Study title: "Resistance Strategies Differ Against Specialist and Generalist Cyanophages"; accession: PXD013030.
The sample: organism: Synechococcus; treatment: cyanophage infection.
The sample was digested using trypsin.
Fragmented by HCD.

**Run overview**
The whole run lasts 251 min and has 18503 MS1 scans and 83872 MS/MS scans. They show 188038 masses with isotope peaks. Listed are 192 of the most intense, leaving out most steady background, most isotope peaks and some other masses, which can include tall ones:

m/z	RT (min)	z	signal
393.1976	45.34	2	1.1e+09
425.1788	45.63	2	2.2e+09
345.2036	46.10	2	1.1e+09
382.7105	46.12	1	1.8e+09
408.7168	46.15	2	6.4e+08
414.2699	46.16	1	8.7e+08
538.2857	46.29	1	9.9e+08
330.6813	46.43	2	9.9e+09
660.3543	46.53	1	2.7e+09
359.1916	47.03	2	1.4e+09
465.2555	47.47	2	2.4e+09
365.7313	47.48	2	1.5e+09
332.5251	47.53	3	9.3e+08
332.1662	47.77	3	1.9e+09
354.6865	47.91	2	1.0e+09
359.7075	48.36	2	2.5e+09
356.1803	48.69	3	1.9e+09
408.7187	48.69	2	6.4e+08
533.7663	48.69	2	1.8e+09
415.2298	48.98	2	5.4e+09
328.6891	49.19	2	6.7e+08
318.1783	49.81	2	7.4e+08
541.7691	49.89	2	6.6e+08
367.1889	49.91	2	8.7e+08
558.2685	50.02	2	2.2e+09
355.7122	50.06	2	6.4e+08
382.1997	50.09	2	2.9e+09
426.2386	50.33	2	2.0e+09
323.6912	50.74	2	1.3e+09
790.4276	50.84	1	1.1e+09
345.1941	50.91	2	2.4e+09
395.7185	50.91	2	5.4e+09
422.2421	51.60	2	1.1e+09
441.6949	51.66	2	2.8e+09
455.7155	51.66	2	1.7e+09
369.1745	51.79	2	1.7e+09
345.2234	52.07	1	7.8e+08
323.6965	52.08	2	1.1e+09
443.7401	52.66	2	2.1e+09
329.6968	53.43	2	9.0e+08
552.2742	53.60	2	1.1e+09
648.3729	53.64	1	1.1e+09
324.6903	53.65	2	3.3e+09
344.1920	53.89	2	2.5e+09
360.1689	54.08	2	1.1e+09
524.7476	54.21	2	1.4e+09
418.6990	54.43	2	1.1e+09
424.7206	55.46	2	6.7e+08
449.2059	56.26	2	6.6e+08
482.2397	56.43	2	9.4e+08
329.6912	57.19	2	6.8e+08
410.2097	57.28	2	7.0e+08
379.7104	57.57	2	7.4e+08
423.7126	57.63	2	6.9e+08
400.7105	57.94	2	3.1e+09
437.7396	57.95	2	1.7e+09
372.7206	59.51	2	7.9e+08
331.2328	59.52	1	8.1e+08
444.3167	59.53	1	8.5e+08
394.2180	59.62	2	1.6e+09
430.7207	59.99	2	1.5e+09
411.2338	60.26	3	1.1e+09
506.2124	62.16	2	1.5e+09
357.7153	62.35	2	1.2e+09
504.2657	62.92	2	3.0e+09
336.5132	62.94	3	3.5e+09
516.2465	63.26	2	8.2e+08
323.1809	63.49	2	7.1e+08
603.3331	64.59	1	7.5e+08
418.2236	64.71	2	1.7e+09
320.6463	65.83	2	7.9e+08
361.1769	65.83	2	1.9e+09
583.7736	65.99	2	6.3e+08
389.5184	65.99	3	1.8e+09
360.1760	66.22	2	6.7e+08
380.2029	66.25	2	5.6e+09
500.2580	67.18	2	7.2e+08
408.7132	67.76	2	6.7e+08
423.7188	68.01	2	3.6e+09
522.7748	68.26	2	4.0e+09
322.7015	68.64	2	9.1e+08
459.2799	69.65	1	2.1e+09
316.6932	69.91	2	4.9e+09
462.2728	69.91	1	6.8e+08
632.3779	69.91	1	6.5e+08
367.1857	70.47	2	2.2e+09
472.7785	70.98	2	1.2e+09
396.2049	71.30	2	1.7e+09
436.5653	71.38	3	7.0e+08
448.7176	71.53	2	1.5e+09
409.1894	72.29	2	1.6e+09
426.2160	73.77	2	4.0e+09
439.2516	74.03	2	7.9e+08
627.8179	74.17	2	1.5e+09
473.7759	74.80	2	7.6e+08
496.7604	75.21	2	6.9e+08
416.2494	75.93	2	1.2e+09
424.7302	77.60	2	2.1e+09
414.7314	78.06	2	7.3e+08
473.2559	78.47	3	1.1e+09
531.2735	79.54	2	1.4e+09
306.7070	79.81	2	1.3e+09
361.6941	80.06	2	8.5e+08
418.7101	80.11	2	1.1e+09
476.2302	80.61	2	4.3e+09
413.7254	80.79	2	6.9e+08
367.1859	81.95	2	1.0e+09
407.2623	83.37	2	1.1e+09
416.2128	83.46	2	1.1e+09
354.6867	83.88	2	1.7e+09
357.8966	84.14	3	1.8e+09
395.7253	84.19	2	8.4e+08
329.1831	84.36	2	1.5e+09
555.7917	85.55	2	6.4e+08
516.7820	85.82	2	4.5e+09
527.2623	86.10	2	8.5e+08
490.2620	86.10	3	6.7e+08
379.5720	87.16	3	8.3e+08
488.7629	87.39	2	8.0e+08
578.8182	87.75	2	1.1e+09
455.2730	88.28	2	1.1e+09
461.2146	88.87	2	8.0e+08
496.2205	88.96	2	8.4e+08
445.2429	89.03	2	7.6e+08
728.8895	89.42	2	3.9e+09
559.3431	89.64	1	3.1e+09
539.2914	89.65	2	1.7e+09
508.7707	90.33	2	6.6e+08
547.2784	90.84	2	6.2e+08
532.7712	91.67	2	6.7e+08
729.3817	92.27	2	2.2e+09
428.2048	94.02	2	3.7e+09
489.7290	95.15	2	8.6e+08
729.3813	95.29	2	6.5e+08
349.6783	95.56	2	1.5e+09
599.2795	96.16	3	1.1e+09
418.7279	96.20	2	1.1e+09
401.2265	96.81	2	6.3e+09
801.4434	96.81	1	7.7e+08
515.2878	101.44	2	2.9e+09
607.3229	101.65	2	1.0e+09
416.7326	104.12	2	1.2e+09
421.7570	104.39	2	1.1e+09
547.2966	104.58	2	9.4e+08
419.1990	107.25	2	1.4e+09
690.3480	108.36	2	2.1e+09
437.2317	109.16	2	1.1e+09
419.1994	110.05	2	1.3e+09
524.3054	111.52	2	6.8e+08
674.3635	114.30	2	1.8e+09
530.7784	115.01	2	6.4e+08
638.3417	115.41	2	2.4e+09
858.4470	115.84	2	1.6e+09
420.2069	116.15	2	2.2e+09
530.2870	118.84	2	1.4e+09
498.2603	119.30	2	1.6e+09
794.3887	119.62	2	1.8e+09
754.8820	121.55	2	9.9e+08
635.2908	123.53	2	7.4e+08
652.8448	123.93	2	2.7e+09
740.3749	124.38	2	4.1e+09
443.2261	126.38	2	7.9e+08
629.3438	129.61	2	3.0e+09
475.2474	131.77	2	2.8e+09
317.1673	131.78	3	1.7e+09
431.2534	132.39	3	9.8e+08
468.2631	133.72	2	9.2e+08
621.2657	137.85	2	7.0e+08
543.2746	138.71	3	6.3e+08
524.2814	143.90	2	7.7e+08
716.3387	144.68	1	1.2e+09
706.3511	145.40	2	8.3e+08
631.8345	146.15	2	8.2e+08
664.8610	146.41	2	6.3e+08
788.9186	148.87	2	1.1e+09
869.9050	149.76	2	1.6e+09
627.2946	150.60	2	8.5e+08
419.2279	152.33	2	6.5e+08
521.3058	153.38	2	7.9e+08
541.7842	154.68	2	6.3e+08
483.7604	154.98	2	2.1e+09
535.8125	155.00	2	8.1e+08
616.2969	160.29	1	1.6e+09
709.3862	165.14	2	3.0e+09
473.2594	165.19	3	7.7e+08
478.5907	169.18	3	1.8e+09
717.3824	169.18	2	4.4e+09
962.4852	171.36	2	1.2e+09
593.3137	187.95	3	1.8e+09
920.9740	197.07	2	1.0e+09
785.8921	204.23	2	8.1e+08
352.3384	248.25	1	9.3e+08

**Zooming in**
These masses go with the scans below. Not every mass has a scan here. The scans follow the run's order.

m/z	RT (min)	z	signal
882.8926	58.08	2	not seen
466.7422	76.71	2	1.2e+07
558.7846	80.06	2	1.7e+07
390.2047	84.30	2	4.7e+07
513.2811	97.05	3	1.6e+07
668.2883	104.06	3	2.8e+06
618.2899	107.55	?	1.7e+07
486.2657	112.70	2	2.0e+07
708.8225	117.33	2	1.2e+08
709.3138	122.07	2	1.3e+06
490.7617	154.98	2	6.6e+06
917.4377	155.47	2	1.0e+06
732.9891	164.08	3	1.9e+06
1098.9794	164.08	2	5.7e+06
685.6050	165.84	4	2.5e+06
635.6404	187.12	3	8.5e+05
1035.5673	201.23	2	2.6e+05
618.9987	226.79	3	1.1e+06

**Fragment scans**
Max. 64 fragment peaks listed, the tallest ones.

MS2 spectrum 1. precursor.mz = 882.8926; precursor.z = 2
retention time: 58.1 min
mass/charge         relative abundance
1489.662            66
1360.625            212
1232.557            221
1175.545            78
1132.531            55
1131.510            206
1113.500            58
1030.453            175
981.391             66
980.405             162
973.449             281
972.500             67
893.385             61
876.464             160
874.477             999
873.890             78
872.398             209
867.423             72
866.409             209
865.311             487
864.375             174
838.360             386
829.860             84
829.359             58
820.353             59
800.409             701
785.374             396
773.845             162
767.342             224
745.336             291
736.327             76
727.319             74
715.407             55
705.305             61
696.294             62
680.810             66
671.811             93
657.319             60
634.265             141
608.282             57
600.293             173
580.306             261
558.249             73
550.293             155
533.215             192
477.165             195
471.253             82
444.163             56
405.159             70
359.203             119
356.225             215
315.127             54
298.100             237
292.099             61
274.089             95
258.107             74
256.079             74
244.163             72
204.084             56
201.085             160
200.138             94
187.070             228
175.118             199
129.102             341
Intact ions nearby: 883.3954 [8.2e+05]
Assigned peaks: a2 129.102, int EG 187.070, a3 200.138, y2-H2O 201.085, y3-H2O 258.107, int EGQ 315.127, b4 356.225, y4 405.159, b5 471.253, y5 533.215, b6 600.293, b13-NH3²⁺ 608.282, y6 634.265, b7 657.319, b14-H2O²⁺ 671.811, b14²⁺ 680.810, b15-H2O²⁺ 736.327, b15²⁺ 745.336, b16²⁺ 773.845, b8 785.374, b17-H2O²⁺ 829.359, b17-NH3²⁺ 829.860, b17²⁺ 838.360, b9 872.398, prec-H2O²⁺ 873.890, y9 893.385, b10 973.449, y10 980.405, b11 1030.453, b12-H2O 1113.500, b12 1131.510, b13 1232.557, b14 1360.625, b15 1489.662
Ranked matches: {"VGAKN[+0.9840]EGQSTGTTQEGEA": "confident, 98%"}

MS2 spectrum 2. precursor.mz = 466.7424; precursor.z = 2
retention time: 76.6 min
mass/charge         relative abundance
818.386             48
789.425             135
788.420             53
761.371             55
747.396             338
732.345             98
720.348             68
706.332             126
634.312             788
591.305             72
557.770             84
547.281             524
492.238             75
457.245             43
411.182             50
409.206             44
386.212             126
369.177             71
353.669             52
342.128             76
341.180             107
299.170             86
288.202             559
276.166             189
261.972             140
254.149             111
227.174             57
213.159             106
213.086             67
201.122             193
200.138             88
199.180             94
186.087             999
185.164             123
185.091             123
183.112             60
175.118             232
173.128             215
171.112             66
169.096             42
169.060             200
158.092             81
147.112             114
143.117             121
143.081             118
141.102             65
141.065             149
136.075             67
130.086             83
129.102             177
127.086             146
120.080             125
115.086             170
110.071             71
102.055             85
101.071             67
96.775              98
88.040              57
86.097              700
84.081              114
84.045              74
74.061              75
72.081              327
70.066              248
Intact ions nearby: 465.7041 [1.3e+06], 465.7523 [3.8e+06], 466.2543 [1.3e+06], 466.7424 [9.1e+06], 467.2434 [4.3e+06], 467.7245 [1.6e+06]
Assigned peaks: immonium L/I 86.097, immonium D 88.040, a2 158.092, b2-NH3 169.060, int LS-CO 173.128, y1 175.118, int LS-H2O 183.112, b2 186.087, int LS 201.122, y2 288.202, b3 299.170, b4-NH3 369.177, y5 547.281, y6 634.312, y7 747.396
Ranked matches: {"ANLSGSDLR": "confident, 99%"}

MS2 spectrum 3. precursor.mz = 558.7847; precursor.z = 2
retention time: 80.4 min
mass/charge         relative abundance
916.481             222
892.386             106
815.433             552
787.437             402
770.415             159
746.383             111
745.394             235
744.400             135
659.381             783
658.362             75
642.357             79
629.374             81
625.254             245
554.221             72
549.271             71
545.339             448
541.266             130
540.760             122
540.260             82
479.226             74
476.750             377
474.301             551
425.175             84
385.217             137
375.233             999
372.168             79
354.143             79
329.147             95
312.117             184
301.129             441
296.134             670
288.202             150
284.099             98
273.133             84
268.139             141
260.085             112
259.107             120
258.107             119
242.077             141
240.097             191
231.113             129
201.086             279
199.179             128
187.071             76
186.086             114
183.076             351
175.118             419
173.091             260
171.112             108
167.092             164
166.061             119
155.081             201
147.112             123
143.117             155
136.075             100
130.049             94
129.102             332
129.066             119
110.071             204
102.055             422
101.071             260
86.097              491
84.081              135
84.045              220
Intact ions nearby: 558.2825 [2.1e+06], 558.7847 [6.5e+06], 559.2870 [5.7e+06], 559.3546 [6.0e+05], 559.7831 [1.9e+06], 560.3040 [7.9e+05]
Assigned peaks: immonium E-H2O 84.045, immonium L/I 86.097, immonium Q 101.071, a1 102.055, int AV-CO 143.117, int AV 171.112, a2 173.091, y1 175.118, b2-H2O 183.076, int NA 186.086, b2 201.086, int EQ-H2O 240.097, int EQ 258.107, y2 288.202, b3-H2O 312.117, int AEQ 329.147, y3 375.233, y7-H2O²⁺ 385.217, y4 474.301, y5 545.339, b5-H2O 554.221, b6-H2O 625.254, y6-NH3 642.357, y6 659.381, y7-NH3 770.415, y7 787.437, y8 916.481
Ranked matches: {"EAEQNAVSLR": "confident, 99%"}
Probably co-isolated: YHADVNLQR (2+), giving b2 301.129, b3 372.168, y5 629.374, y6 744.400, y7 815.433

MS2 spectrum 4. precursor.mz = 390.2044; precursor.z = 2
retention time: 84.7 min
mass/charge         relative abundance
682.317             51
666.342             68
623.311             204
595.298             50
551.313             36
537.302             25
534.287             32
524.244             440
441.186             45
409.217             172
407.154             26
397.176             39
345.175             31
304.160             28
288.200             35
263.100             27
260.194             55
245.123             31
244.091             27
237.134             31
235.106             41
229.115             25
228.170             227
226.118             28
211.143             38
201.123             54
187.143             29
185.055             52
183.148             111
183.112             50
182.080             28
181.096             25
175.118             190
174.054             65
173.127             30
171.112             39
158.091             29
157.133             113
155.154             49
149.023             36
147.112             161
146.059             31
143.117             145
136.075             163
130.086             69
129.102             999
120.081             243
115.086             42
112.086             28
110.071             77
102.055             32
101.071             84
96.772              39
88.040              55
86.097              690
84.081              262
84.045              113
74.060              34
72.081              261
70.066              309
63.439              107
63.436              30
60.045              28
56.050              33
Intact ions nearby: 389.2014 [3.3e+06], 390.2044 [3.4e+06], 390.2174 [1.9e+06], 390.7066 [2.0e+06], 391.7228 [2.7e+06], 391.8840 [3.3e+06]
Assigned peaks: immonium L/I 86.097, immonium D 88.040, immonium R-NH3 112.086, a2 115.086, immonium Y 136.075, y1-NH3 158.091, y1 175.118, a3 228.170, y3 409.217, y4 524.244
Ranked matches: {"AALDAYR": "unlikely, 25%"}

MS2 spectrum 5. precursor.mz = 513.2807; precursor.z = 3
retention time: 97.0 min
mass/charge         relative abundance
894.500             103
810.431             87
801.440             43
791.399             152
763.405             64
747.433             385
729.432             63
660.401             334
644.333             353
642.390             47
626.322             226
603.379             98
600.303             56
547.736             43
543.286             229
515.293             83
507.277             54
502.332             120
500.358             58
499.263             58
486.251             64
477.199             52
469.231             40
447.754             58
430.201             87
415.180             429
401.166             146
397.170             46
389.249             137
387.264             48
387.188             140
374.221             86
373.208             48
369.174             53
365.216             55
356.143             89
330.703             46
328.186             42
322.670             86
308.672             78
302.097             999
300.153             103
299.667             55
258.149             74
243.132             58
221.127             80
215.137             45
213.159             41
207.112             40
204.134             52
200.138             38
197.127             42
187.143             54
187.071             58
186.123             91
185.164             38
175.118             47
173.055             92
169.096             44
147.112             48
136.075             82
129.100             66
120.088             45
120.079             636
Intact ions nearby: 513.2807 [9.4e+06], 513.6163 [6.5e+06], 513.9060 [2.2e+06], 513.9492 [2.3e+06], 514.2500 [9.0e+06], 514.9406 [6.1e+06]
Assigned peaks: immonium F 120.079, y1-H2O 129.100, y1 147.112, y2-H2O 186.123, int TI-CO 187.143, int TI-H2O 197.127, y2 204.134, int TI 215.137, b6²⁺ 322.670, y6²⁺ 330.703, y7-H2O²⁺ 365.216, y7²⁺ 374.221, y3 389.249, b4 430.201, y8²⁺ 447.754, y4 502.332, prec-H2O³⁺ 507.277, a5 515.293, b5 543.286, y5 603.379, b6-H2O 626.322, y6-H2O 642.390, b6 644.333, y6 660.401, y7 747.433, a7 763.405, b7 791.399, y8 894.500
Ranked matches: {"GRDTITFSGTLK[+57.0215]GK": "probable, 90%"}

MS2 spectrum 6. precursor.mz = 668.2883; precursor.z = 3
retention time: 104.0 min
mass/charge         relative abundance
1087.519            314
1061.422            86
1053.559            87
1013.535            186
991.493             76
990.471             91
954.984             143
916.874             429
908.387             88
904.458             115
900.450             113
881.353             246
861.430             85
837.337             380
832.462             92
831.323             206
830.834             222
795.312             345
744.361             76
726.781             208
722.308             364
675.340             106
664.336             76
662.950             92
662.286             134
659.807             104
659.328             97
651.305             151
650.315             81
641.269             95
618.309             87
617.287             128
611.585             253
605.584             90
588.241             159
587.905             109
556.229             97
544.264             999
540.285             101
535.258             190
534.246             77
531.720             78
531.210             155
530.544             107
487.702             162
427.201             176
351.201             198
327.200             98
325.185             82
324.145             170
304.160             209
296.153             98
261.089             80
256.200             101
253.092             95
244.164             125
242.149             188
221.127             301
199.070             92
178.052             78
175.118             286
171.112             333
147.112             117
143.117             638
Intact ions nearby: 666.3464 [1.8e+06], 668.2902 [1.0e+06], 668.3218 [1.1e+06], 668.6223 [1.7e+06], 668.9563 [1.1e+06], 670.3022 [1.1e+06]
Assigned peaks: a2 143.117, b2 171.112, y1 175.118, b3 242.149, int HD 253.092, y2 304.160, y5-H2O²⁺ 324.145, b4-H2O 325.185, y8²⁺ 487.702, y9²⁺ 531.210, y4 534.246, y15³⁺ 587.905, y15³⁺ 13C 588.241, y16³⁺ 611.585, b12²⁺ 641.269, prec-H2O³⁺ 662.286, y6 722.308, y12²⁺ 726.781, y13²⁺ 795.312, y14²⁺ 830.834, y7 837.337, y15²⁺ 881.353, y16²⁺ 916.874, y9 1061.422
Ranked matches: {"GIATAHDFESHDGMTEER": "confident, 99%"}

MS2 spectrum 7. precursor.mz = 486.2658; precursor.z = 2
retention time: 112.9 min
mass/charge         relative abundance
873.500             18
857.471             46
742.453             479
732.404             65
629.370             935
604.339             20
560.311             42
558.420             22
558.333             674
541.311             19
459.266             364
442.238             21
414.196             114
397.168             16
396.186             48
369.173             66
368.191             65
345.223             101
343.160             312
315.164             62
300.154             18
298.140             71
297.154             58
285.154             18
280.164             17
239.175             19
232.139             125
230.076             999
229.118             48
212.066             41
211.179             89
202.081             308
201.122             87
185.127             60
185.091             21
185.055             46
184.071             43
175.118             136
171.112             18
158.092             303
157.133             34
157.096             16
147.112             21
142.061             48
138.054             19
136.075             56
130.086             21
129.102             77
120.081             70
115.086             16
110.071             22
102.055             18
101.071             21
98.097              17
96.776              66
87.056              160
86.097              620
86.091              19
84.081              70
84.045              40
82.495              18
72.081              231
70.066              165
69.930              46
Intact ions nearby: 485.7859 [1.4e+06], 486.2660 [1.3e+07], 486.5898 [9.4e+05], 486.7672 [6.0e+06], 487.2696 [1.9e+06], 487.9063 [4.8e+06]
Assigned peaks: immonium V 72.081, immonium L/I 86.097, a1 87.056, int LA-CO 157.133, y1-NH3 158.092, int AV 171.112, y1 175.118, int LA 185.127, int DL-CO 201.122, a2 202.081, b2-H2O 212.066, int DL 229.118, b2 230.076, y2 232.139, int AVN 285.154, int DLA 300.154, a3 315.164, b3 343.160, y3 345.223, b4-H2O 396.186, b4 414.196, y4-NH3 442.238, y4 459.266, y5-NH3 541.311, y5 558.333, y6 629.370, y7 742.453, y8 857.471
Ranked matches: {"[+57.0215]-GDLAVNIGR": "likely, 70%", "GD[+57.0215]LAVNIGR": "unlikely, 15%"}

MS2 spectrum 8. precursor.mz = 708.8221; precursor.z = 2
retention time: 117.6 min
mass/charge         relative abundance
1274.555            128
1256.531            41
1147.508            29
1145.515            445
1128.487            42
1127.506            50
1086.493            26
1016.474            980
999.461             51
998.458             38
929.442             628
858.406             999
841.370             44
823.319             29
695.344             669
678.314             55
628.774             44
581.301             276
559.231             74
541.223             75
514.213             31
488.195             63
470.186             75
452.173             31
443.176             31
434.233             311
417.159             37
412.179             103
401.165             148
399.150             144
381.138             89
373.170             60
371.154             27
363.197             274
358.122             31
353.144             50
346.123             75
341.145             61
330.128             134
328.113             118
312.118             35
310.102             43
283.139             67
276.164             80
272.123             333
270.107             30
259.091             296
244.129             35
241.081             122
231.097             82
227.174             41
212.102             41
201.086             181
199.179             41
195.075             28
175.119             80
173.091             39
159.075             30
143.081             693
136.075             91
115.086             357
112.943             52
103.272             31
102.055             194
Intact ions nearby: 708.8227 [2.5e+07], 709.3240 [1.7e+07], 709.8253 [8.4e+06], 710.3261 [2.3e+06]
Assigned peaks: immonium E 102.055, a2 115.086, immonium Y 136.075, b2 143.081, int SA 159.075, int AE-CO 173.091, y1 175.119, int AE 201.086, int EE-CO 231.097, int EE-H2O 241.081, a3 244.129, int EE 259.091, b3 272.123, y2 276.164, int AEE-H2O 312.118, int EES-H2O 328.113, int AEE 330.128, int EES 346.123, y3 363.197, a4 373.170, b4 401.165, int AEES 417.159, y4 434.233, b5-H2O 470.186, b5 488.195, b6-H2O 541.223, b6 559.231, y5 581.301, y11-H2O²⁺ 628.774, y6-NH3 678.314, y6 695.344, y7 858.406, y8 929.442, y9-H2O 998.458, y9 1016.474, y10-H2O 1127.506, y10-NH3 1128.487, y10 1145.515, y11 1274.555
Ranked matches: {"AAEESAYNFASTR": "confident, 99%"}

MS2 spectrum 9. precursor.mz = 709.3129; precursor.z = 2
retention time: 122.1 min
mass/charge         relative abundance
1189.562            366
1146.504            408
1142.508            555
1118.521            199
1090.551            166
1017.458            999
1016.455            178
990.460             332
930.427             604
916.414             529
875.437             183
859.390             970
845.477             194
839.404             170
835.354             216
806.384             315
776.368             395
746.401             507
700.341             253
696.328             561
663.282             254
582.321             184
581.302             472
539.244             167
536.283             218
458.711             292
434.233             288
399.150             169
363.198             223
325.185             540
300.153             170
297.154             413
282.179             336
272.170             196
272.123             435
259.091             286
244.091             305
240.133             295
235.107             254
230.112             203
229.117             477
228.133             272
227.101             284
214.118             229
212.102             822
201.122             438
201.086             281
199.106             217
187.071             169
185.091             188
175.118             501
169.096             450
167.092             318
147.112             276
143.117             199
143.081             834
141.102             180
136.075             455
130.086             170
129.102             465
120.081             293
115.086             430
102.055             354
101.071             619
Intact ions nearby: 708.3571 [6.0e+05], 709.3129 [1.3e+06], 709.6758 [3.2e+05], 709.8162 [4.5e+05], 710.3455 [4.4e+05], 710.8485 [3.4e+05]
Compared with scan 8, this peptide measures about 0.98 Da heavier. The peaks in common include scan 8's b2, b3, y1, y3, y4 and y5. Shifted by that mass: scan 8's y6 to 696.328, y7 to 859.390, y8 to 930.427, y9 to 1017.458, y10 to 1146.504.
Assigned peaks: immonium E 102.055, a2 115.086, immonium F 120.081, immonium Y 136.075, b2 143.081, y1 175.118, b3 272.123, y3 363.198, y4 434.233, y5 581.302, y6 696.328, y7 859.390, y8 930.427, y9 1017.458, y10 1146.504
Ranked matches: {"AAEESAYN[+0.9840]FASTR": "confident, 99%"}

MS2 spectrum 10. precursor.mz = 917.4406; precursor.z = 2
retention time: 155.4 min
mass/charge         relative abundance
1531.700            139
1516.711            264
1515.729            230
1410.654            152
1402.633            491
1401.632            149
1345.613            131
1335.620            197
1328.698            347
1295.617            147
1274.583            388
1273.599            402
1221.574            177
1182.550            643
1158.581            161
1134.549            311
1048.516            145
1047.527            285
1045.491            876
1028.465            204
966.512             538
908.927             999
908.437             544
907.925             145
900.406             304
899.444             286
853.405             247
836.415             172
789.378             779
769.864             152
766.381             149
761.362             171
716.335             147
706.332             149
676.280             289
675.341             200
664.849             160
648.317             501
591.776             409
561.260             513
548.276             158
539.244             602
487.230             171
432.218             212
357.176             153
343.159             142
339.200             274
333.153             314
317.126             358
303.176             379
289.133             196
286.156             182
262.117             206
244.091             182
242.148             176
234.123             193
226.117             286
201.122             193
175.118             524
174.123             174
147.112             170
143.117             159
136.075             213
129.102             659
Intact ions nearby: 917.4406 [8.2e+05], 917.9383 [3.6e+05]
Assigned peaks: y1 175.118, int LQ 242.148, int QD 244.091, y2 303.176, int LQD 357.176, y3 432.218, b5 539.244, y4 561.260, y9²⁺ 591.776, y10²⁺ 648.317, y5 676.280, y12²⁺ 769.864, b7 789.378, y14-NH3²⁺ 853.405, b8-H2O 899.444, b8-NH3 900.406, prec-H2O²⁺ 908.437, prec-NH3²⁺ 908.927, b9-NH3 1028.465, b9 1045.491, b10 1158.581, y9 1182.550, b11 1273.599, y10 1295.617, b12 1402.633, y11 1410.654, b13 1531.700
Ranked matches: {"[-17.0265]-QALQDLHQQLDEEQR": "confident, 99%"}

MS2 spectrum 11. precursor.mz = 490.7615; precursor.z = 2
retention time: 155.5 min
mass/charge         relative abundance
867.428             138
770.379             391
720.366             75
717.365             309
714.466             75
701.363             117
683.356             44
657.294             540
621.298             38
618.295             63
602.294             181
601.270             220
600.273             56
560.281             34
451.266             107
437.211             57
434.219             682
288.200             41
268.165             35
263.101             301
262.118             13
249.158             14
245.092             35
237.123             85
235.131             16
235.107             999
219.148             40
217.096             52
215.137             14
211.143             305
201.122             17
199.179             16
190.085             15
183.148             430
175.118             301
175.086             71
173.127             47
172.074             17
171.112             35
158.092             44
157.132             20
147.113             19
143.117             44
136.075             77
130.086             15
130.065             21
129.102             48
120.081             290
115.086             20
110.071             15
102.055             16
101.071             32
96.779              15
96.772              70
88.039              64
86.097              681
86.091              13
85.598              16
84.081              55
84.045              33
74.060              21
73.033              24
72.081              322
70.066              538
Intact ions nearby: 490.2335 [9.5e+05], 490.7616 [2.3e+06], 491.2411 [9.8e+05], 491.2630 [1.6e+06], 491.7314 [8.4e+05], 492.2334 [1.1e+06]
Assigned peaks: immonium P 70.066, immonium L/I 86.097, immonium D 88.039, immonium F 120.081, immonium Y 136.075, int LG-CO 143.117, y1-NH3 158.092, int LG 171.112, y1 175.118, a2 183.148, b2 211.143, int FD-CO 235.107, int FD 263.101, int PLG 268.165, y7²⁺ 434.219, y3 437.211, y4 600.273, y5 657.294, y6 770.379, y7 867.428
Ranked matches: {"LPLGYFDR": "confident, 99%"}

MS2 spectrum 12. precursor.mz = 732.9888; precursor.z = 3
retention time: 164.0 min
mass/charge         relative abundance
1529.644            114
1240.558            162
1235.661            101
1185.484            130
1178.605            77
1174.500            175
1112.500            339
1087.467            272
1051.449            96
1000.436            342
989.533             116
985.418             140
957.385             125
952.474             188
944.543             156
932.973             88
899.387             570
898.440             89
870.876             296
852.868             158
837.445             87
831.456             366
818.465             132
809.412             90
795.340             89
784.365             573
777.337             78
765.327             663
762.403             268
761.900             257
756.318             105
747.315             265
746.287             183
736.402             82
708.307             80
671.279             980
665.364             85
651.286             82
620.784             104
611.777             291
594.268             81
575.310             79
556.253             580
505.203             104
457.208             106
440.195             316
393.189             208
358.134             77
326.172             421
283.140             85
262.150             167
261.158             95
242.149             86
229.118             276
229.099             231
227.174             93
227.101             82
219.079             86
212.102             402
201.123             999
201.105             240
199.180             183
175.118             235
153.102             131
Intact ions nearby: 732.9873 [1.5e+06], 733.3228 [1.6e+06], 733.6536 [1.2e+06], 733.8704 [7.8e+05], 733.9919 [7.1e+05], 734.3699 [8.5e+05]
Assigned peaks: y1 175.118, int PM-CO 201.105, a2 201.123, int PN 212.102, int MS 219.079, int PM 229.099, b2 229.118, y2 262.150, b3 326.172, y3 393.189, int PMPN 440.195, b4 457.208, y4 556.253, int PMPNPG 594.268, y5 671.279, y15-H2O²⁺ 756.318, y15²⁺ 765.327, y6 784.365, y17²⁺ 870.876, y7 899.387, y8 1000.436, y9 1087.467, y10 1174.500, y15 1529.644
Ranked matches: {"DLPMPNPGGGSSSTDIDYMSR": "confident, 99%"}

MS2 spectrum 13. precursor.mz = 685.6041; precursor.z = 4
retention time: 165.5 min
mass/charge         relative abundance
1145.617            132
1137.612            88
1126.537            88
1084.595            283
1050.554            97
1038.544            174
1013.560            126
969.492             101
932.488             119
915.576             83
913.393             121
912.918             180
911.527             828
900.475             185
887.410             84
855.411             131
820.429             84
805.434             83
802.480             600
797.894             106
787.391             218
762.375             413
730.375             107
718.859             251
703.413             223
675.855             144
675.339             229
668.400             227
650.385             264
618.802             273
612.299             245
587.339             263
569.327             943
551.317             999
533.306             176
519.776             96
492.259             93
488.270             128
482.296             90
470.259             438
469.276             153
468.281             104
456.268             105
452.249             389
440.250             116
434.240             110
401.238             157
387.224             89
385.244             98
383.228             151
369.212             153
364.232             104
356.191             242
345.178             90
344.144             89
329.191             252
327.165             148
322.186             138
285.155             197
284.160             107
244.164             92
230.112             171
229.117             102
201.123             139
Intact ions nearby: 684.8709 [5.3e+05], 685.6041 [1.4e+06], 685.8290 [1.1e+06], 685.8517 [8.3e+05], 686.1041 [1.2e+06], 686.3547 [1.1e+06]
Assigned peaks: int IDD 344.144, b3 364.232, y4 492.259, y10²⁺ 618.802, y11²⁺ 675.339, b6 703.413, y12²⁺ 718.859, y13-CH4SO²⁺ 730.375, y13²⁺ 762.375, y14²⁺ 797.894, b7 802.480, y6 805.434, y15²⁺ 855.411, y16²⁺ 912.918, b10 1145.617
Ranked matches: {"LLHPELVIDDASSLSDTQK[+57.0215]QGM[+15.9949]LR": "likely, 70%"}

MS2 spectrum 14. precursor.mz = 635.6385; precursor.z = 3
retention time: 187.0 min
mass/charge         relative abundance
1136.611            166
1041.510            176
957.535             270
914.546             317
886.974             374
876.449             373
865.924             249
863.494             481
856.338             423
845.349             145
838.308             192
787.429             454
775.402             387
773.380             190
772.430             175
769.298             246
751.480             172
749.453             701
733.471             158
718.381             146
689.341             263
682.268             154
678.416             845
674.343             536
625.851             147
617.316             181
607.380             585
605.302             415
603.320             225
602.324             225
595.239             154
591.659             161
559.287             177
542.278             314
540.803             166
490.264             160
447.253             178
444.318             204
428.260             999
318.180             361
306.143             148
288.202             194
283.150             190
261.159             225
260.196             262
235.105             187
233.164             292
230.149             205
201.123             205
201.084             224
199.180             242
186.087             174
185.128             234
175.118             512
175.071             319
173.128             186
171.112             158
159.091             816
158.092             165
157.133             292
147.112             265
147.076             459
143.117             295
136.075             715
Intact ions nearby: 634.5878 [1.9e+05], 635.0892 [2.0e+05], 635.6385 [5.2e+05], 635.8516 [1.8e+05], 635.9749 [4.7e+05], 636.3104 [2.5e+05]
Assigned peaks: immonium Y 136.075, a2 147.076, y1 147.112, immonium W 159.091, b2 175.071, y2 260.196, int AAY 306.143, y4 444.318, y5 607.380, y6 678.416, y7 749.453, b9 856.338, y8 863.494, y16²⁺ 865.924, y10 1136.611
Ranked matches: {"SSGN[+0.9840]AHDVSWNAAYALIK": "probable, 90%"}

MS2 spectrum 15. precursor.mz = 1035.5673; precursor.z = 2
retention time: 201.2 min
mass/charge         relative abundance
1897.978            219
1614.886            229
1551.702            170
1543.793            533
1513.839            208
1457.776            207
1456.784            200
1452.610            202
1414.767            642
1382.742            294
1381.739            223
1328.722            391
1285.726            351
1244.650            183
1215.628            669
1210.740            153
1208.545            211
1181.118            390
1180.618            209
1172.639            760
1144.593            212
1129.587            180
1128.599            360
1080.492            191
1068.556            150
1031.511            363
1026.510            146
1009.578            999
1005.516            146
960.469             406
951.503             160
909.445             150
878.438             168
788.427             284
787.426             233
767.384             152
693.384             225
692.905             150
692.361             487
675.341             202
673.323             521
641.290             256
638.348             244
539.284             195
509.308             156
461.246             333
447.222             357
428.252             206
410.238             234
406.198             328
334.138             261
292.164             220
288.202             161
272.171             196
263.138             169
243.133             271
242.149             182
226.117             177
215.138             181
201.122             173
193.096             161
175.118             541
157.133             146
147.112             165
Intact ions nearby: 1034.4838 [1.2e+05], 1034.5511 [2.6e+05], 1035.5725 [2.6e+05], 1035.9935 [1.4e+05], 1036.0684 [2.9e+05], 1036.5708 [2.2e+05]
Assigned peaks: y1 175.118, b2 201.122, y2 288.202, b5-H2O 410.238, b5 428.252, b6-H2O 509.308, y6 787.426, y10 1128.599, y11 1215.628, y12 1328.722, y13 1456.784, y13 13C 1457.776, y14 1543.793
Ranked matches: {"TVGGLVSQLSGGQVQELELR": "confident, 99%"}

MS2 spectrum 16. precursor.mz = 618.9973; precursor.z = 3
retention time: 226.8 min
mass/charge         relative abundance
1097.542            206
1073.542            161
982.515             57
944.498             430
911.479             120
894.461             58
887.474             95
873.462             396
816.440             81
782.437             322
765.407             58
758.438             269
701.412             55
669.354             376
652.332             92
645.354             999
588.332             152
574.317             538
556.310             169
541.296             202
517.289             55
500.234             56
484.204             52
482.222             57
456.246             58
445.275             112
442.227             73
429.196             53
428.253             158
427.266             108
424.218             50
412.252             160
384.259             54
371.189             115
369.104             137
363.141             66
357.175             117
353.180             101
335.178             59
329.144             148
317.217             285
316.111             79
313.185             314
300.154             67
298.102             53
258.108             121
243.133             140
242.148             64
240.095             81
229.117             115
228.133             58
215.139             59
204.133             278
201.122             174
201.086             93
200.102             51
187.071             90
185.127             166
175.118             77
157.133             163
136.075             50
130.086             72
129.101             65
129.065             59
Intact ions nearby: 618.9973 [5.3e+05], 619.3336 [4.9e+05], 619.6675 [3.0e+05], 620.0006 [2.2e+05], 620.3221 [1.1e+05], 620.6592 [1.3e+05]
Assigned peaks: none made
Ranked matches: none found

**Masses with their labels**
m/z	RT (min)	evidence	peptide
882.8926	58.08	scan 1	VGAKN[+0.9840]EGQSTGTTQEGEA
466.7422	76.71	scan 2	ANLSGSDLR
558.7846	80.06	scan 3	EAEQNAVSLR
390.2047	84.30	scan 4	AALDAYR (only a guess)
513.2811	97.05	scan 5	GRDTITFSGTLK[+57.0215]GK
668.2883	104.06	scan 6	GIATAHDFESHDGMTEER
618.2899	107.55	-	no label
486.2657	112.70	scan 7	[+57.0215]-GDLAVNIGR (uncertain)
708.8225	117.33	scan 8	AAEESAYNFASTR
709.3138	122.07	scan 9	AAEESAYN[+0.9840]FASTR
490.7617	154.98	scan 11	LPLGYFDR
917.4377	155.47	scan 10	[-17.0265]-QALQDLHQQLDEEQR
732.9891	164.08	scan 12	DLPMPNPGGGSSSTDIDYMSR
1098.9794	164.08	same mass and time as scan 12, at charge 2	DLPMPNPGGGSSSTDIDYMSR
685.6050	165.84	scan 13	LLHPELVIDDASSLSDTQK[+57.0215]QGM[+15.9949]LR (uncertain)
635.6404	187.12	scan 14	SSGN[+0.9840]AHDVSWNAAYALIK
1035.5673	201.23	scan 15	TVGGLVSQLSGGQVQELELR
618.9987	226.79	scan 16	no label